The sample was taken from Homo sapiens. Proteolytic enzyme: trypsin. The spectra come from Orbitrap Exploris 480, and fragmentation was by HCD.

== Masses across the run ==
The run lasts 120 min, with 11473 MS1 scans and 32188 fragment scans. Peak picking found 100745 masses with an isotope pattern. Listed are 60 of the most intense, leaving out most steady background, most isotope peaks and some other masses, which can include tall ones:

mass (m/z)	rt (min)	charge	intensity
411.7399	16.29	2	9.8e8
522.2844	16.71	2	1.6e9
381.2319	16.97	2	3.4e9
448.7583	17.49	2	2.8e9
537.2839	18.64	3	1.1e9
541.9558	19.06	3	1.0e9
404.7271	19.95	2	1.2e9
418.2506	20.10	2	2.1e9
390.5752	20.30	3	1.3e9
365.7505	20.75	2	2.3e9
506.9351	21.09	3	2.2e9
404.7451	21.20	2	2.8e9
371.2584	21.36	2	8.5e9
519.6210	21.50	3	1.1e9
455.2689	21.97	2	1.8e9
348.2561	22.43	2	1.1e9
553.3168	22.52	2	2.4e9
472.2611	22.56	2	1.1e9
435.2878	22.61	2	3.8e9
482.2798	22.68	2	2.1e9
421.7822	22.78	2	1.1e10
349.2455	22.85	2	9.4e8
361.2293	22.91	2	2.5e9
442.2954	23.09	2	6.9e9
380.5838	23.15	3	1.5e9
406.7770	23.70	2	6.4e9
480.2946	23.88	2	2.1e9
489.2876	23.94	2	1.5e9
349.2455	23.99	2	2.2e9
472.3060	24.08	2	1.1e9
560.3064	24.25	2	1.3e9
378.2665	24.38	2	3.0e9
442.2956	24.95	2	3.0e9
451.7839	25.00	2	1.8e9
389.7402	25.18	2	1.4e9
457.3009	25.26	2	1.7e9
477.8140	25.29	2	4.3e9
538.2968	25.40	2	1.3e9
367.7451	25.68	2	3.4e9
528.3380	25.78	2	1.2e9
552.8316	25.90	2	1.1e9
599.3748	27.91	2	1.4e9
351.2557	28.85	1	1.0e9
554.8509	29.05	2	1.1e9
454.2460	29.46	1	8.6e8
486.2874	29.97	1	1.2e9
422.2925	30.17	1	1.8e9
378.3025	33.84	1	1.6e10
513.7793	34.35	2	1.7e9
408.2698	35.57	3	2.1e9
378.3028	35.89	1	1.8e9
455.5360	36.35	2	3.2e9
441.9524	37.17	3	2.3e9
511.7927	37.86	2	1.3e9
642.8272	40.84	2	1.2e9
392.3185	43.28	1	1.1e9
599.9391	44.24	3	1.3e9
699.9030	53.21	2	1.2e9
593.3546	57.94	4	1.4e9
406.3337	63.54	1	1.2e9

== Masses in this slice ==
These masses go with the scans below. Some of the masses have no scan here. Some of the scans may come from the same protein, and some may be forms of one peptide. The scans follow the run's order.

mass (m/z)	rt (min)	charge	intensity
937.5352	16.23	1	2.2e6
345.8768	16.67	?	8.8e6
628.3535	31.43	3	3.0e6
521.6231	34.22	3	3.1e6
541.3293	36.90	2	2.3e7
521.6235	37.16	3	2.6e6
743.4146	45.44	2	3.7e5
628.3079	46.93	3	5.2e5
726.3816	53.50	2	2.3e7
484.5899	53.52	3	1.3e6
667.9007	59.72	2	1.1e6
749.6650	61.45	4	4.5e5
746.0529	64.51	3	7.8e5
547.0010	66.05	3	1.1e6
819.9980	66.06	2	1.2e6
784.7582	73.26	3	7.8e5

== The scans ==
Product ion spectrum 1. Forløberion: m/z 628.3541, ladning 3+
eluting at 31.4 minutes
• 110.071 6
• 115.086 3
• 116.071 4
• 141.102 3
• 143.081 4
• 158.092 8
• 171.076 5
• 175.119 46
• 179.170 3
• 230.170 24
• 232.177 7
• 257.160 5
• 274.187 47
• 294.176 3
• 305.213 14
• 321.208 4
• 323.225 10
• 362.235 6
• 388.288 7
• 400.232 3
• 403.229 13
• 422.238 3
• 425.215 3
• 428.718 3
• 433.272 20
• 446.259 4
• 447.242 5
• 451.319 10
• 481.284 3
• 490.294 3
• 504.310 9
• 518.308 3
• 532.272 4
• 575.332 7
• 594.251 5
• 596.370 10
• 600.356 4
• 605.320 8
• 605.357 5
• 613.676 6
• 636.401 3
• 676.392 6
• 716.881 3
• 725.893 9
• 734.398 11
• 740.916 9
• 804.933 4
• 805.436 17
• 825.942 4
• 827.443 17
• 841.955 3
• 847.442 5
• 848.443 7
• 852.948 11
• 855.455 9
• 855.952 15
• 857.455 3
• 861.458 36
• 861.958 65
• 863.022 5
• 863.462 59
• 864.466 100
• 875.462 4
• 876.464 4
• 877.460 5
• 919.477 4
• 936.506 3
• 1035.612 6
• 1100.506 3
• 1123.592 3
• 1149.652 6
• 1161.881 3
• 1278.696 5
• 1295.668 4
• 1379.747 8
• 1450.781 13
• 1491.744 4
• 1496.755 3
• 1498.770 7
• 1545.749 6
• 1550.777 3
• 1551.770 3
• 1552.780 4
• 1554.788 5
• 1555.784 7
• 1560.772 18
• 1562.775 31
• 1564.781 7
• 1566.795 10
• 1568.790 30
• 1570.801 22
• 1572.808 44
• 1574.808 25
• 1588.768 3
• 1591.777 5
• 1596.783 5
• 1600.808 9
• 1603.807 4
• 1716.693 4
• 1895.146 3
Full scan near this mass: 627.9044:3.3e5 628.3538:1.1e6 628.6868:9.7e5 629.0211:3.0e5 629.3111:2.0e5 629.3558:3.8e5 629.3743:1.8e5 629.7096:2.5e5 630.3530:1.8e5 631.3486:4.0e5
Putative IDs:
* [TMTpro]-QATENAK[TMTpro]EEVR | 99%
What each peak is: y1-NH3 = 158.092, y1 = 175.119, y2-NH3 = 257.160, y2 = 274.187, whole tag = 305.213, y3 = 403.229, b1 = 433.272, b2 = 504.310, y6^2+ = 518.308, y4 = 532.272, y7^2+ = 575.332, b3 = 605.357, b7^2+ = 676.392, y10^2+ = 725.893, b4 = 734.398, b8^2+ = 740.916, b9^2+ = 805.436, b5 = 848.443, b6 = 919.477, y6 = 1035.612, y7 = 1149.652, y8 = 1278.696, y9 = 1379.747, y10 = 1450.781

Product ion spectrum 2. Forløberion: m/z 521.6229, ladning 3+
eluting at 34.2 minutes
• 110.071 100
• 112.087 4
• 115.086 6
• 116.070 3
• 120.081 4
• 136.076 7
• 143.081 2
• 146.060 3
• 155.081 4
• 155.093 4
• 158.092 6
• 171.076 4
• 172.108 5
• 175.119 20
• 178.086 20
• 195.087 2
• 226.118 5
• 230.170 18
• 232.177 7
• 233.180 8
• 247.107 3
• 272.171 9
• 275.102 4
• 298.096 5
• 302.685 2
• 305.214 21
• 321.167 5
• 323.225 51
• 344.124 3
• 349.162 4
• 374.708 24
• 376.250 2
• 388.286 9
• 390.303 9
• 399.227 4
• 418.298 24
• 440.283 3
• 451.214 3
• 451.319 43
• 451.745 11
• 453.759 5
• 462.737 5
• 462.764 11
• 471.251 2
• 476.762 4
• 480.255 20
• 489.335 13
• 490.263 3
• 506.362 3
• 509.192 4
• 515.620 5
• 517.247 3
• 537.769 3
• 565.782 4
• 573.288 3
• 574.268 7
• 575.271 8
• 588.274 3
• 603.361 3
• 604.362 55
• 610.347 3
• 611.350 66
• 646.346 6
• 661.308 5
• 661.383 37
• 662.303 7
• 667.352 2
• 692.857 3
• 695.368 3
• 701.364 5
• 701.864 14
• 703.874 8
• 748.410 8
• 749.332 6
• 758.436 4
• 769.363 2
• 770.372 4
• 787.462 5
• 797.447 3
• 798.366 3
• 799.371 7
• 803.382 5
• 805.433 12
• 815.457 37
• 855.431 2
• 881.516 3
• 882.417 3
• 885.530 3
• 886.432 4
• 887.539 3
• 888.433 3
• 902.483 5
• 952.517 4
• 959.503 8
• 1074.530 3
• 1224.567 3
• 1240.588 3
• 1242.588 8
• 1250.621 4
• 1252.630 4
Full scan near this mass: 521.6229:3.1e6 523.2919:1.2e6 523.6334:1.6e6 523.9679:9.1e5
Putative IDs:
* [TMTpro]-LADGPGHC[Carbamidomethyl]K[TMTpro] | 99%
What each peak is: Imm-H = 110.071, GP internal = 155.081, GH internal = 195.087, HC[Carbamidomethyl] internal = 298.096, whole tag = 305.214, GPGH internal = 349.162, y3^2+ = 374.708, a1 = 390.303, b1 = 418.298, y1 = 451.319, y5^2+ = 451.745, b7^2+ = 476.762, y6^2+ = 480.255, b2 = 489.335, prec-H2O^3+ = 515.620, y7^2+ = 537.769, y8^2+ = 573.288, b3 = 604.362, y2 = 611.350, b4 = 661.383, y3 = 748.410, b5 = 758.436, a6 = 787.462, b6-H2O = 797.447, y4 = 805.433, b6 = 815.457, y5 = 902.483, b7 = 952.517, y6 = 959.503, y7 = 1074.530

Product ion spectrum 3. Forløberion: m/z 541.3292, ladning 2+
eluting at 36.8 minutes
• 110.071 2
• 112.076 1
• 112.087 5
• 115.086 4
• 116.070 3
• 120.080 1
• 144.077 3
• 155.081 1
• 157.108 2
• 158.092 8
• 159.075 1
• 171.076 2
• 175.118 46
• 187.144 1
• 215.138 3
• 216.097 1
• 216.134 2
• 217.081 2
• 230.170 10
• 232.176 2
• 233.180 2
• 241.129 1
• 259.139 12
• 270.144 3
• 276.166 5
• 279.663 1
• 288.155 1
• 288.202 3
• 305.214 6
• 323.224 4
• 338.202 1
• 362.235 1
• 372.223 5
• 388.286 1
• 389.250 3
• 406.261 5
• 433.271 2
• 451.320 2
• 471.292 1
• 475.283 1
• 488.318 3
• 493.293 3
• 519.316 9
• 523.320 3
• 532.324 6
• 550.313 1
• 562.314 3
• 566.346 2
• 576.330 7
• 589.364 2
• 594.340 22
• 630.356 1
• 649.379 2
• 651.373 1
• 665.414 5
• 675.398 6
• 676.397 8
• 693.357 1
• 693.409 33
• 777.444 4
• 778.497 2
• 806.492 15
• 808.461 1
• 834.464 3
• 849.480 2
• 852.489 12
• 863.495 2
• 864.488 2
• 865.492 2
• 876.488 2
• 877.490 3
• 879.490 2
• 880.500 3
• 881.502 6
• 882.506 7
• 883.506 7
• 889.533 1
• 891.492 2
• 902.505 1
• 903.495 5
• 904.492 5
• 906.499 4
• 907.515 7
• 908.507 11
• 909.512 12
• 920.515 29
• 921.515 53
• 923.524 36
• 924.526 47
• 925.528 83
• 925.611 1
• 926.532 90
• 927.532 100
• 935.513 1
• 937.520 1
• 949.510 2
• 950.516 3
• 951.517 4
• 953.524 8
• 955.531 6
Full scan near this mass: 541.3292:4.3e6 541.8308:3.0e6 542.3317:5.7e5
Putative IDs:
* [TMTpro]-TSTVLTR | 99%
What each peak is: Imm-R-NH3 = 112.087, y1-H2O = 157.108, y1-NH3 = 158.092, y1 = 175.118, y2-NH3 = 259.139, STV-H2O internal = 270.144, y2 = 276.166, STV internal = 288.155, whole tag = 305.214, y3-NH3 = 372.223, y3 = 389.250, b1 = 406.261, y4-NH3 = 471.292, b2-H2O = 475.283, y4 = 488.318, b2 = 493.293, prec-H2O^2+ = 532.324, a3 = 566.346, b3-H2O = 576.330, y5 = 589.364, b3 = 594.340, a4 = 665.414, b4-H2O = 675.398, y6 = 676.397, b4 = 693.409, a5 = 778.497, b5 = 806.492, b6-H2O = 889.533

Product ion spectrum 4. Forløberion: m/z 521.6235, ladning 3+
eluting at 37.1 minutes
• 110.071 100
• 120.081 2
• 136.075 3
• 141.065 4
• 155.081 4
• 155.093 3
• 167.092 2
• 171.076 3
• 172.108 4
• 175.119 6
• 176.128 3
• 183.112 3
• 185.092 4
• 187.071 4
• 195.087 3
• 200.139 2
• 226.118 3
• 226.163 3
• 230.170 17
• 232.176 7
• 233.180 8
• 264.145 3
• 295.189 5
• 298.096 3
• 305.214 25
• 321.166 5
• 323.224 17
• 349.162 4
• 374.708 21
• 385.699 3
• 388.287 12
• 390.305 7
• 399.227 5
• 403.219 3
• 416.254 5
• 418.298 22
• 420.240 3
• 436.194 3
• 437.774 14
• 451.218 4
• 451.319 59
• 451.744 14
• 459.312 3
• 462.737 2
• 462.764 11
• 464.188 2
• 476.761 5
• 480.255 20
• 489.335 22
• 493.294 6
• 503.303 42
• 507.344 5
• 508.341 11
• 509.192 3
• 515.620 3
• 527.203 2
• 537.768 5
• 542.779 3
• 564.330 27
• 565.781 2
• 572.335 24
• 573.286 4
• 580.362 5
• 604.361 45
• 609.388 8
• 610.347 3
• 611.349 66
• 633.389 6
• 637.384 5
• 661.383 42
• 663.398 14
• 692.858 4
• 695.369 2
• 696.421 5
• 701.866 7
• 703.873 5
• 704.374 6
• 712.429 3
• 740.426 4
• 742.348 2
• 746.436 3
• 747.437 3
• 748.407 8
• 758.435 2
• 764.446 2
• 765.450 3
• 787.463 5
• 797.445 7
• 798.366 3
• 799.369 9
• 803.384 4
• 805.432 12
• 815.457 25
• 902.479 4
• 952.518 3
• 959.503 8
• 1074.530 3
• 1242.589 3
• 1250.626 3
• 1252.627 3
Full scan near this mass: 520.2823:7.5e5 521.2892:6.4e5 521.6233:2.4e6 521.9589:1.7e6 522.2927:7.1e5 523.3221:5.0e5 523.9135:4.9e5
Same precursor as scan 2, but 3 min later. Recurring here: that scan's y4, y5, y5^2+, y6, y6^2+, y7, y7^2+ and y8^2+.
Putative IDs:
* [TMTpro]-LADGPGHC[Carbamidomethyl]K[TMTpro] | 99%
What each peak is: Imm-H = 110.071, GP internal = 155.081, GH-CO internal = 167.092, AD internal = 187.071, GH internal = 195.087, y1^2+ = 226.163, HC[Carbamidomethyl] internal = 298.096, whole tag = 305.214, GPGH internal = 349.162, y3^2+ = 374.708, a1 = 390.305, y4^2+ = 403.219, b1 = 418.298, y1 = 451.319, y5^2+ = 451.744, b7^2+ = 476.761, y6^2+ = 480.255, b2 = 489.335, prec-H2O^3+ = 515.620, y7^2+ = 537.768, y8^2+ = 573.286, b3 = 604.361, y2 = 611.349, a4 = 633.389, b4 = 661.383, b5-H2O = 740.426, y3 = 748.407, b5 = 758.435, a6 = 787.463, b6-H2O = 797.445, y4 = 805.432, b6 = 815.457, y5 = 902.479, b7 = 952.518, y6 = 959.503, y7 = 1074.530
Looks chimeric with: [TMTpro]-STAVTTSSAK[TMTpro], charge 3, m/z 520.97; its peaks: b2 = 493.294, b3 = 564.330, y3 = 609.388, b4 = 663.398, y4 = 696.421, b5 = 764.446

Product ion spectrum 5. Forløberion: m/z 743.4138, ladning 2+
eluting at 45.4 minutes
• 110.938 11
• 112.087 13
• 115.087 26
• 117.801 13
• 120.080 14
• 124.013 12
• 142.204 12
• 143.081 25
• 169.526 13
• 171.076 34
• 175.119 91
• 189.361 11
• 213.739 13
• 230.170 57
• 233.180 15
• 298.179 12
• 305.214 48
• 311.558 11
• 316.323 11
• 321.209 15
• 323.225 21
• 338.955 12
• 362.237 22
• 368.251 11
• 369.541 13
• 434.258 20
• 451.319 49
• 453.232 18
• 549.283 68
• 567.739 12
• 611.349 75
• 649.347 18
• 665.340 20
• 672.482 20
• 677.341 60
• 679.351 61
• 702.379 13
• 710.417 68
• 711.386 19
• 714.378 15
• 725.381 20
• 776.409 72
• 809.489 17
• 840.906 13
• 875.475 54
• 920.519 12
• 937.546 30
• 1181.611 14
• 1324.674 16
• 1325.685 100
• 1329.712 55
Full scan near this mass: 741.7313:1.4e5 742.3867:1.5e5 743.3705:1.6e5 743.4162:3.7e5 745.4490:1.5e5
Putative IDs:
* [TMTpro]-EDQVVC[Carbamidomethyl]K[TMTpro] | 99%
What each peak is: whole tag = 305.214, b1 = 434.258, y1 = 451.319, b2 = 549.283, y2 = 611.349, a3 = 649.347, b3 = 677.341, y3 = 710.417, b4 = 776.409, y4 = 809.489, b5 = 875.475, y5-NH3 = 920.519, y5 = 937.546

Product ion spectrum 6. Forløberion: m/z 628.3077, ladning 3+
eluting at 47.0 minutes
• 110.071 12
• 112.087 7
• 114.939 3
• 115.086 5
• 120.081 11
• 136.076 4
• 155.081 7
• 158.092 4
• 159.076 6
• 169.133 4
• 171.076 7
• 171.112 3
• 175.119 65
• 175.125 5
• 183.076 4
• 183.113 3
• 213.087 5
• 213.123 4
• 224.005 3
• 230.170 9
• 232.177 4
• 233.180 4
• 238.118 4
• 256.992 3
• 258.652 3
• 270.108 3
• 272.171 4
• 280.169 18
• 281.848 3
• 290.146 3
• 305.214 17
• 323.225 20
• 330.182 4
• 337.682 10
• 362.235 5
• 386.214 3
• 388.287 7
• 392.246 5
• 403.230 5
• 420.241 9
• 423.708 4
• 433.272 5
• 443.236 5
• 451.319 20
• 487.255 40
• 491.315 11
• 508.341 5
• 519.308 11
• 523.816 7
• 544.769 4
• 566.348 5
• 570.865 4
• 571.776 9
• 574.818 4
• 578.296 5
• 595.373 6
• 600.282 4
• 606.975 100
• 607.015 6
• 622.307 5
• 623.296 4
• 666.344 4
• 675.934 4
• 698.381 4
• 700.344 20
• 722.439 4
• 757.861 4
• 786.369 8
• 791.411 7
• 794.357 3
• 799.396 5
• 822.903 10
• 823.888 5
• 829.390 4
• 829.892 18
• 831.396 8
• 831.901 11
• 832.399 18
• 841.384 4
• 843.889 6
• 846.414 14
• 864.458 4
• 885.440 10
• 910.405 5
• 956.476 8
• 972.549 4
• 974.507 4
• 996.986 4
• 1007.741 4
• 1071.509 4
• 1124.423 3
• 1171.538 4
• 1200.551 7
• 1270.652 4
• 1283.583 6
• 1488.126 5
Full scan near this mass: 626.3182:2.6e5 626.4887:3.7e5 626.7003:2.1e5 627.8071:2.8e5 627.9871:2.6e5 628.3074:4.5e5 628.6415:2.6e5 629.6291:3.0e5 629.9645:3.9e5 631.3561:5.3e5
Putative IDs:
* [TMTpro]-DVM[Oxidation]EDAVEDRLDR | 99%
What each peak is: Imm-R-NH3 = 112.087, y1-NH3 = 158.092, y1 = 175.119, y4^2+ = 280.169, y2 = 290.146, whole tag = 305.214, y5^2+ = 337.682, a1 = 392.246, y3 = 403.230, b1 = 420.241, y8^2+ = 487.255, a2 = 491.315, b2 = 519.308, y9^2+ = 544.769, y10-H2O^2+ = 600.282, prec-CH4SO^3+ = 606.975, prec-H2O^3+ = 622.307, b3 = 666.344, y6-NH3 = 786.369, b5-CH4SO = 846.414, y7-NH3 = 885.440, b5 = 910.405, y8-NH3 = 956.476, y9-NH3 = 1071.509, y10-NH3 = 1200.551

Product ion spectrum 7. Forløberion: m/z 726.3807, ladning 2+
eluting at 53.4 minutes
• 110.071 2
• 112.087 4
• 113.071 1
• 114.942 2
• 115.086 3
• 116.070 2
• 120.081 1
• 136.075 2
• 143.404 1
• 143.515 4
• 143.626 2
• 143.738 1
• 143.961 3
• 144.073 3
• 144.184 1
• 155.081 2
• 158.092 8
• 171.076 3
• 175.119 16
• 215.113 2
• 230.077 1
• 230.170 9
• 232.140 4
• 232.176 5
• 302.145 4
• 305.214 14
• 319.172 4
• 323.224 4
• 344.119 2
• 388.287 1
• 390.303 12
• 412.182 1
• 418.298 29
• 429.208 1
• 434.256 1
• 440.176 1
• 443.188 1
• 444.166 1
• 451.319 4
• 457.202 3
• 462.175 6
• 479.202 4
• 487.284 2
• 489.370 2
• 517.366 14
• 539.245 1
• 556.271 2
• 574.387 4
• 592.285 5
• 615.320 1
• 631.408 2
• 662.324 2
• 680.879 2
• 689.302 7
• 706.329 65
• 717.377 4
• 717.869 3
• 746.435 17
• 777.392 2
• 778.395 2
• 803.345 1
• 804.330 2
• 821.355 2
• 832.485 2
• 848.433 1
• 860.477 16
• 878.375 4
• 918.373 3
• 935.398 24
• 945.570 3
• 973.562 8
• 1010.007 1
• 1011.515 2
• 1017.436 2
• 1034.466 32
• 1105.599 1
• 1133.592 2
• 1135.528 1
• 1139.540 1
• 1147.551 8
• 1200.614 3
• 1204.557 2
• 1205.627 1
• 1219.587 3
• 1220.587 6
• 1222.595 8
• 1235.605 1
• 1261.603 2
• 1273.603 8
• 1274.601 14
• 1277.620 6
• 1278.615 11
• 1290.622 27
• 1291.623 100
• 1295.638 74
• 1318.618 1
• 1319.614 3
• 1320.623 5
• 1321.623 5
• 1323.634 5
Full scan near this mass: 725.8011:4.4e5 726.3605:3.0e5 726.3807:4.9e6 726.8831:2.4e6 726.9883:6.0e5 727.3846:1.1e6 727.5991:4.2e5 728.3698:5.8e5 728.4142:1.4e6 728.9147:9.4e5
Putative IDs:
* [TMTpro]-LVGGDNLC[Carbamidomethyl]SGR | 99%
What each peak is: Imm-R-NH3 = 112.087, y1-NH3 = 158.092, y1 = 175.119, y2-NH3 = 215.113, DN internal = 230.077, y2 = 232.140, y3-NH3 = 302.145, whole tag = 305.214, y3 = 319.172, GGDN internal = 344.119, a1 = 390.303, b1 = 418.298, y4-NH3 = 462.175, y4 = 479.202, a2 = 489.370, b2 = 517.366, b3 = 574.387, y5 = 592.285, b4 = 631.408, y6-NH3 = 689.302, y6 = 706.329, prec-H2O^2+ = 717.377, prec-NH3^2+ = 717.869, b5 = 746.435, y7-H2O = 803.345, y7-NH3 = 804.330, y7 = 821.355, a6 = 832.485, b6 = 860.477, y8 = 878.375, y9-NH3 = 918.373, y9 = 935.398, a7 = 945.570, b7 = 973.562, y10-NH3 = 1017.436, y10 = 1034.466, a8 = 1105.599, b8 = 1133.592

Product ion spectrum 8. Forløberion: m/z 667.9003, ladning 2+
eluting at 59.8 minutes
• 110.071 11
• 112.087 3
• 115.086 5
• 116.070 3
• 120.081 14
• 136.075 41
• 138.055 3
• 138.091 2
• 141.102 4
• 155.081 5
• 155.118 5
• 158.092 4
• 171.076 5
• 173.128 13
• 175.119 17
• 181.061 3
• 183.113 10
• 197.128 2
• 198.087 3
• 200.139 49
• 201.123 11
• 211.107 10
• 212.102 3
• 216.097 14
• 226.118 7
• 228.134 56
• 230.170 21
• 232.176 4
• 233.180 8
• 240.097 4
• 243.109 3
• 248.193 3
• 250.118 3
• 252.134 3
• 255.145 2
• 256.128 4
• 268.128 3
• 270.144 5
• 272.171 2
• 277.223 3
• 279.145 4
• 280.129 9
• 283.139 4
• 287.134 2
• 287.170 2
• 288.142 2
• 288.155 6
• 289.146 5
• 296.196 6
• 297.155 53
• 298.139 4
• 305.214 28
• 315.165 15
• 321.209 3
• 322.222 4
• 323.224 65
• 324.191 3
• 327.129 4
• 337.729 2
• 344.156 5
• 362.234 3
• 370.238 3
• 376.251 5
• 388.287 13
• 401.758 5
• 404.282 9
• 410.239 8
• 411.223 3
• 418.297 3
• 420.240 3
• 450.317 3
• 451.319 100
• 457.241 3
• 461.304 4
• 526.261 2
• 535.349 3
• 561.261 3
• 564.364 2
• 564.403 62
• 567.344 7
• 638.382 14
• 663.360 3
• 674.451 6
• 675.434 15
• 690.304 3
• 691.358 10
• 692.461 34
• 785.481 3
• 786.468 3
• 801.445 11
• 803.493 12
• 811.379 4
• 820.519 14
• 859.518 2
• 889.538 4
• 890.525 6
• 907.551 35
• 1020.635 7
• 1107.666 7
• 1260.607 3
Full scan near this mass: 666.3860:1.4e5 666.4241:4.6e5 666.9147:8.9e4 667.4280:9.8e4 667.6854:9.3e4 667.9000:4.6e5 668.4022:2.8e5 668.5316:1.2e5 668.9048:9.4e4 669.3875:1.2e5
Putative IDs:
* NLSLSQQLK[TMTpro] | 99%
What each peak is: LS-CO internal = 173.128, LS-H2O internal = 183.113, SQ-H2O internal = 198.087, a2 = 200.139, LS internal = 201.123, b2-NH3 = 211.107, SQ internal = 216.097, b2 = 228.134, SLS-H2O internal = 270.144, a3 = 287.170, SLS internal = 288.155, b3-H2O = 297.155, b3-NH3 = 298.139, whole tag = 305.214, b3 = 315.165, SQQ internal = 344.156, b4-H2O = 410.239, b4-NH3 = 411.223, y1 = 451.319, LSQQ internal = 457.241, y2 = 564.403, y3-H2O = 674.451, y3-NH3 = 675.434, y3 = 692.461, y4-NH3 = 803.493, y4 = 820.519, y5-H2O = 889.538, y5-NH3 = 890.525, y5 = 907.551, y6 = 1020.635, y7 = 1107.666

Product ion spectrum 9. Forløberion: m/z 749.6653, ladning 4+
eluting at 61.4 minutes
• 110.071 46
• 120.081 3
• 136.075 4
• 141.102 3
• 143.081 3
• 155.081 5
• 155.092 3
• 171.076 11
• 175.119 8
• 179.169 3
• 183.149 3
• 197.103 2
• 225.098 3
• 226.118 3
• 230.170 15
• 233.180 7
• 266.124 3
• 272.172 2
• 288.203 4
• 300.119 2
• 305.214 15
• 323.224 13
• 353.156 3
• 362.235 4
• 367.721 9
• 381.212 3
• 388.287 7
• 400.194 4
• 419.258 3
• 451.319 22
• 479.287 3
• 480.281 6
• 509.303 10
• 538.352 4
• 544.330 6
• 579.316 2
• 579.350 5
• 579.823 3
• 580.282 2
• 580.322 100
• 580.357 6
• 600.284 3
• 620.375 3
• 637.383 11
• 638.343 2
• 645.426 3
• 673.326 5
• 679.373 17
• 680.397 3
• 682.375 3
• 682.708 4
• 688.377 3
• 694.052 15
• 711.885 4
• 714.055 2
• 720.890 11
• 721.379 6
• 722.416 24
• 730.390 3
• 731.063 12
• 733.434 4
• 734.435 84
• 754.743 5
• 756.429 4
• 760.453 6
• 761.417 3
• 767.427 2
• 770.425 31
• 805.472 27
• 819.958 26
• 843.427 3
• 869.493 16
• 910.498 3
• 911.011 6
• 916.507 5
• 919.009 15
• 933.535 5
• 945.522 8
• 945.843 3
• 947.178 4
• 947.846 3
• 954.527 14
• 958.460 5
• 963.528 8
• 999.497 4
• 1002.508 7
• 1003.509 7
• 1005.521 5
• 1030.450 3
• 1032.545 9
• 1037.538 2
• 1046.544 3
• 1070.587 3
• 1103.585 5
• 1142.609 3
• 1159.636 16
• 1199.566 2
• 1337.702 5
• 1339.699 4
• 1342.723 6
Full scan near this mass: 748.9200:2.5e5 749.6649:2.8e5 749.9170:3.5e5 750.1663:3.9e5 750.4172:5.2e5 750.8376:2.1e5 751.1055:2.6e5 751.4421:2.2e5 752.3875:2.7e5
Putative IDs:
* [TMTpro]-NILDRQDPPSVVVTSHQAPGEK[TMTpro] | 99%
What each peak is: Imm-H = 110.071, PG internal = 155.081, SH-CO internal = 197.103, SH internal = 225.098, APG internal = 226.118, HQ internal = 266.124, whole tag = 305.214, SHQ internal = 353.156, y4^2+ = 367.721, PPSV internal = 381.212, DRQ internal = 400.194, b1 = 419.258, y1 = 451.319, PPSVV internal = 480.281, y8^2+ = 579.316, PPSVVV internal = 579.350, b7^2+ = 580.322, y2 = 580.357, y3 = 637.383, b3 = 645.426, y10^2+ = 679.373, b16^3+ = 688.377, b10-H2O^2+ = 711.885, b10^2+ = 720.890, b17^3+ = 731.063, y4 = 734.435, b18^3+ = 754.743, b4 = 760.453, b11-H2O^2+ = 761.417, b11^2+ = 770.425, y5 = 805.472, b12^2+ = 819.958, b13^2+ = 869.493, y15-NH3^2+ = 910.498, b14-H2O^2+ = 911.011, y6-NH3 = 916.507, y15^2+ = 919.009, y6 = 933.535, b15-H2O^2+ = 954.527, b15^2+ = 963.528, y7 = 1070.587, b7-NH3 = 1142.609, b7 = 1159.636

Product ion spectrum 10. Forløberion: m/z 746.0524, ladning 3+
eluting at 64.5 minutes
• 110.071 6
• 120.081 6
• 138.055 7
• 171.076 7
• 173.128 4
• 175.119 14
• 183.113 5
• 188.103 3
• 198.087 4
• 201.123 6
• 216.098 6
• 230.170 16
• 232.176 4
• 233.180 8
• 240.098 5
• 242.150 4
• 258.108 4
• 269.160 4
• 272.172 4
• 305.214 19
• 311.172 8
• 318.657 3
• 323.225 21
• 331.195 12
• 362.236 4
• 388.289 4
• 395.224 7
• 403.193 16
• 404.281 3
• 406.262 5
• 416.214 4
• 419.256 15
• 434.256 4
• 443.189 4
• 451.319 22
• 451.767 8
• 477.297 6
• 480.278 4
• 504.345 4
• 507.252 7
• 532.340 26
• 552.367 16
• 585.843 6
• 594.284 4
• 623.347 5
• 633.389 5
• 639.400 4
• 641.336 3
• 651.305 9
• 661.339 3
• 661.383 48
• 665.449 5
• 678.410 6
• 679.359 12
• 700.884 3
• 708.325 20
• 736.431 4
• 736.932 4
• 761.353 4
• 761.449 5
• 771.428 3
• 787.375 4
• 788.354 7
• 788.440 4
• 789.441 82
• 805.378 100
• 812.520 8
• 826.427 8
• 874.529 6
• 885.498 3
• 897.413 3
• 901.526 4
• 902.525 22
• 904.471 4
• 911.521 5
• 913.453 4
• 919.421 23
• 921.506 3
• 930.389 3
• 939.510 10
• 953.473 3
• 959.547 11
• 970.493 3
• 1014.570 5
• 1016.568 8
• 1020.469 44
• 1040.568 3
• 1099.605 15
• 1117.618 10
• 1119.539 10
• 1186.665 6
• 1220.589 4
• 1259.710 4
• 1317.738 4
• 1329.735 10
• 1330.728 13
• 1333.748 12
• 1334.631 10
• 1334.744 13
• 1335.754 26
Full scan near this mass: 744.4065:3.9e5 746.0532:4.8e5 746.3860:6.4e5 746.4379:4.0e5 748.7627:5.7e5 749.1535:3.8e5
Putative IDs:
* [TMTpro]-NLEQLGGTVTNPGGSGTSSR | 99%
What each peak is: TV-CO internal = 173.128, y1 = 175.119, TV-H2O internal = 183.113, TN-CO internal = 188.103, TN-H2O internal = 198.087, TV internal = 201.123, TN internal = 216.098, EQ-H2O internal = 240.098, QL internal = 242.150, EQ internal = 258.108, whole tag = 305.214, y9^2+ = 403.193, TVTN internal = 416.214, b1 = 419.256, a2 = 504.345, y5 = 507.252, b2 = 532.340, y6 = 594.284, a3 = 633.389, y7 = 651.305, b3 = 661.383, y8 = 708.325, a4 = 761.449, b4-H2O = 771.428, y9-H2O = 787.375, y9-NH3 = 788.354, b4 = 789.441, y9 = 805.378, a5 = 874.529, b5-NH3 = 885.498, b5 = 902.525, y10 = 919.421, b6 = 959.547, b7 = 1016.568, y11 = 1020.469, b8-H2O = 1099.605, b8 = 1117.618, y12 = 1119.539, y13 = 1220.589, b10 = 1317.738, y15 = 1334.631

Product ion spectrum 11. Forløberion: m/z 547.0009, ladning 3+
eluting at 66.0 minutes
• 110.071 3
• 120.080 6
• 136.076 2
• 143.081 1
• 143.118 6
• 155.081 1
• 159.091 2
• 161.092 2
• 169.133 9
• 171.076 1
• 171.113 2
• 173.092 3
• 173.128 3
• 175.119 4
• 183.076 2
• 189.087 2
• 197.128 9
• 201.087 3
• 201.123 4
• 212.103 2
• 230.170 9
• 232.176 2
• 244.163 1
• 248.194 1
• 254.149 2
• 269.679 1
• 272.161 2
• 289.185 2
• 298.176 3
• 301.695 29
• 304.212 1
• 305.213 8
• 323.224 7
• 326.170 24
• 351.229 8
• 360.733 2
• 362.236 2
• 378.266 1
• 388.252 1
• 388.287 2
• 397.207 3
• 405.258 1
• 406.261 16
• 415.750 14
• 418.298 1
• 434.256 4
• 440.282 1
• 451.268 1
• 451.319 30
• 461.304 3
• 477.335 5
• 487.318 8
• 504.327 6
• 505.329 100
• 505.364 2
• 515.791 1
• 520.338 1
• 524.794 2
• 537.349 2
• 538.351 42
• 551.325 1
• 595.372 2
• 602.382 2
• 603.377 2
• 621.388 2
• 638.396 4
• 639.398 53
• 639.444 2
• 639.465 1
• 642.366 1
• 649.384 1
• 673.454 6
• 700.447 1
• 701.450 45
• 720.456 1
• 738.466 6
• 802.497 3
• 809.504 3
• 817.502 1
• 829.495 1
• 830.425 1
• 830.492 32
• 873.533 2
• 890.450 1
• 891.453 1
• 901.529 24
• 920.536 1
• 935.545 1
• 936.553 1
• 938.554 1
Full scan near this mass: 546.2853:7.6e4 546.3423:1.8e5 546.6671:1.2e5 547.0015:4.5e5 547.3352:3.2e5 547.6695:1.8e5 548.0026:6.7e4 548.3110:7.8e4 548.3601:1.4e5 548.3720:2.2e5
Putative IDs:
* [TMTpro]-TVPVEAVTSK[TMTpro] | 99%
What each peak is: AV-CO internal = 143.118, TS-CO internal = 161.092, VP-CO internal = 169.133, TS-H2O internal = 171.076, AV internal = 171.113, EA-CO internal = 173.092, VT-CO internal = 173.128, EA-H2O internal = 183.076, TS internal = 189.087, VP internal = 197.128, EA internal = 201.087, VT internal = 201.123, AVT-H2O internal = 254.149, y2^2+ = 269.679, AVT internal = 272.161, whole tag = 305.213, PVE internal = 326.170, y4-H2O^2+ = 360.733, a1 = 378.266, PVEA internal = 397.207, y5^2+ = 405.258, b1 = 406.261, y1 = 451.319, a2 = 477.335, b2-H2O = 487.318, b2 = 505.329, y2-H2O = 520.338, y2 = 538.351, b3 = 602.382, y3-H2O = 621.388, y3 = 639.398, a4 = 673.454, b4 = 701.450, y4-H2O = 720.456, y4 = 738.466, a5 = 802.497, y5 = 809.504, b5 = 830.492, a6 = 873.533, b6 = 901.529, y6-H2O = 920.536, y6 = 938.554

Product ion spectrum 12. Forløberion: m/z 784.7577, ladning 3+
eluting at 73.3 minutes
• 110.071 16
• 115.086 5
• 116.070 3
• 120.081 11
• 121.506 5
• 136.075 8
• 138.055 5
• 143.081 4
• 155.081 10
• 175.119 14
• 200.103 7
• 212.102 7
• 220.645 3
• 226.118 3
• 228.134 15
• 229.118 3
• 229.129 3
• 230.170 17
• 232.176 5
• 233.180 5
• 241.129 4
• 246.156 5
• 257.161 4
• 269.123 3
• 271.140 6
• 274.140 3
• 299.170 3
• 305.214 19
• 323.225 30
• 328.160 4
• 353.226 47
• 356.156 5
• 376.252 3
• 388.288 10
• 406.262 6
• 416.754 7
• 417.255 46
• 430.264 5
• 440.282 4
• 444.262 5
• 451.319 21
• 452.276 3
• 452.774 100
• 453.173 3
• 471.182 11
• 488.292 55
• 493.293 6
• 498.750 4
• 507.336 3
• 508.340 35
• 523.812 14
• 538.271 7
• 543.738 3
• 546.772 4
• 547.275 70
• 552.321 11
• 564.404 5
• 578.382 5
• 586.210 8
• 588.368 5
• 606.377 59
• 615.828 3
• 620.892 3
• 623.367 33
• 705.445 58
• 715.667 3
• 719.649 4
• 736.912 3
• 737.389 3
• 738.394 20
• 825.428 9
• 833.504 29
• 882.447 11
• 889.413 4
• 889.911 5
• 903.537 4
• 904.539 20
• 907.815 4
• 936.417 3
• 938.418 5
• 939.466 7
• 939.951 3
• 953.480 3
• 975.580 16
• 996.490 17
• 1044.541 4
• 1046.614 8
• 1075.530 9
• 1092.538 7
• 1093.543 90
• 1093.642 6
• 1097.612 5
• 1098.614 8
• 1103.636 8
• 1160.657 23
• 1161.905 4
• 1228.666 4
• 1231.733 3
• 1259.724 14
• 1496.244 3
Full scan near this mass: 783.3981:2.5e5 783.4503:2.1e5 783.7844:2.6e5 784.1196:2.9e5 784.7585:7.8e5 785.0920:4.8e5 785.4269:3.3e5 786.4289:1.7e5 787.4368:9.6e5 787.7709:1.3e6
Putative IDs:
* [TMTpro]-TSIVQAAAGGVPGGGSN[Deamidated]N[Deamidated]GK[TMTpro] | 99%
What each peak is: AA-CO internal = 115.086, AA internal = 143.081, PG internal = 155.081, QA internal = 200.103, PGG internal = 212.102, VQ internal = 228.134, PGGG internal = 269.123, QAA internal = 271.140, VQA internal = 299.170, whole tag = 305.214, PGGGS internal = 356.156, b1 = 406.262, y1 = 451.319, PGGGSN[Deamidated] internal = 471.182, b2 = 493.293, y8^2+ = 498.750, y2 = 508.340, y9-H2O^2+ = 538.271, y9^2+ = 547.275, a3 = 578.382, b3-H2O = 588.368, b3 = 606.377, y3 = 623.367, b4 = 705.445, y4 = 738.394, y5 = 825.428, b5 = 833.504, y6 = 882.447, b6 = 904.539, y7 = 939.466, b7 = 975.580, y8 = 996.490, b8 = 1046.614, y9-H2O = 1075.530, y9 = 1093.543, b9 = 1103.636, b10 = 1160.657, a11 = 1231.733, b11 = 1259.724

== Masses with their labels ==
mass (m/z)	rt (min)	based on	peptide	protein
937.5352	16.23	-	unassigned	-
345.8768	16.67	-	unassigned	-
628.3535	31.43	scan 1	[TMTpro]-QATENAK[TMTpro]EEVR	EEF1G
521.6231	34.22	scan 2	[TMTpro]-LADGPGHC[Carbamidomethyl]K[TMTpro]	CD5L
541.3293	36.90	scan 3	[TMTpro]-TSTVLTR	PDLIM7
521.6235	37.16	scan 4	[TMTpro]-LADGPGHC[Carbamidomethyl]K[TMTpro]	CD5L
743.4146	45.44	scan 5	[TMTpro]-EDQVVC[Carbamidomethyl]K[TMTpro]	CD5L
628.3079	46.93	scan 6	[TMTpro]-DVM[Oxidation]EDAVEDRLDR	STXBP2
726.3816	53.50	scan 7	[TMTpro]-LVGGDNLC[Carbamidomethyl]SGR	CD5L
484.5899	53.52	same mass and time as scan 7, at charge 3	[TMTpro]-LVGGDNLC[Carbamidomethyl]SGR	CD5L
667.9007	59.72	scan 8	NLSLSQQLK[TMTpro]	PGM2
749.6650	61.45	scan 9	[TMTpro]-NILDRQDPPSVVVTSHQAPGEK[TMTpro]	AZGP1
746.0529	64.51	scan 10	[TMTpro]-NLEQLGGTVTNPGGSGTSSR	STXBP2
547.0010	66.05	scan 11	[TMTpro]-TVPVEAVTSK[TMTpro]	CTTN
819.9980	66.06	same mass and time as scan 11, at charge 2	[TMTpro]-TVPVEAVTSK[TMTpro]	CTTN
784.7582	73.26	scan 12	[TMTpro]-TSIVQAAAGGVPGGGSN[Deamidated]N[Deamidated]GK[TMTpro]	PDLIM7

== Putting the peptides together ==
- Scans 2, 4, 5 and 7: 3 peptides of CD5 antigen-like (CD5L, O43866). These scans cover residues 140-148, 246-256 and 277-283 of its 347 residues.
- Scans 3 and 12: 2 peptides of PDZ and LIM domain protein 7 (PDLIM7, Q9NR12). These scans cover residues 239-245 and 259-278 of its 457 residues.
- Scans 6 and 10: 2 peptides of Syntaxin-binding protein 2 (STXBP2, Q15833). These scans cover residues 440-459 and 481-493 of its 593 residues.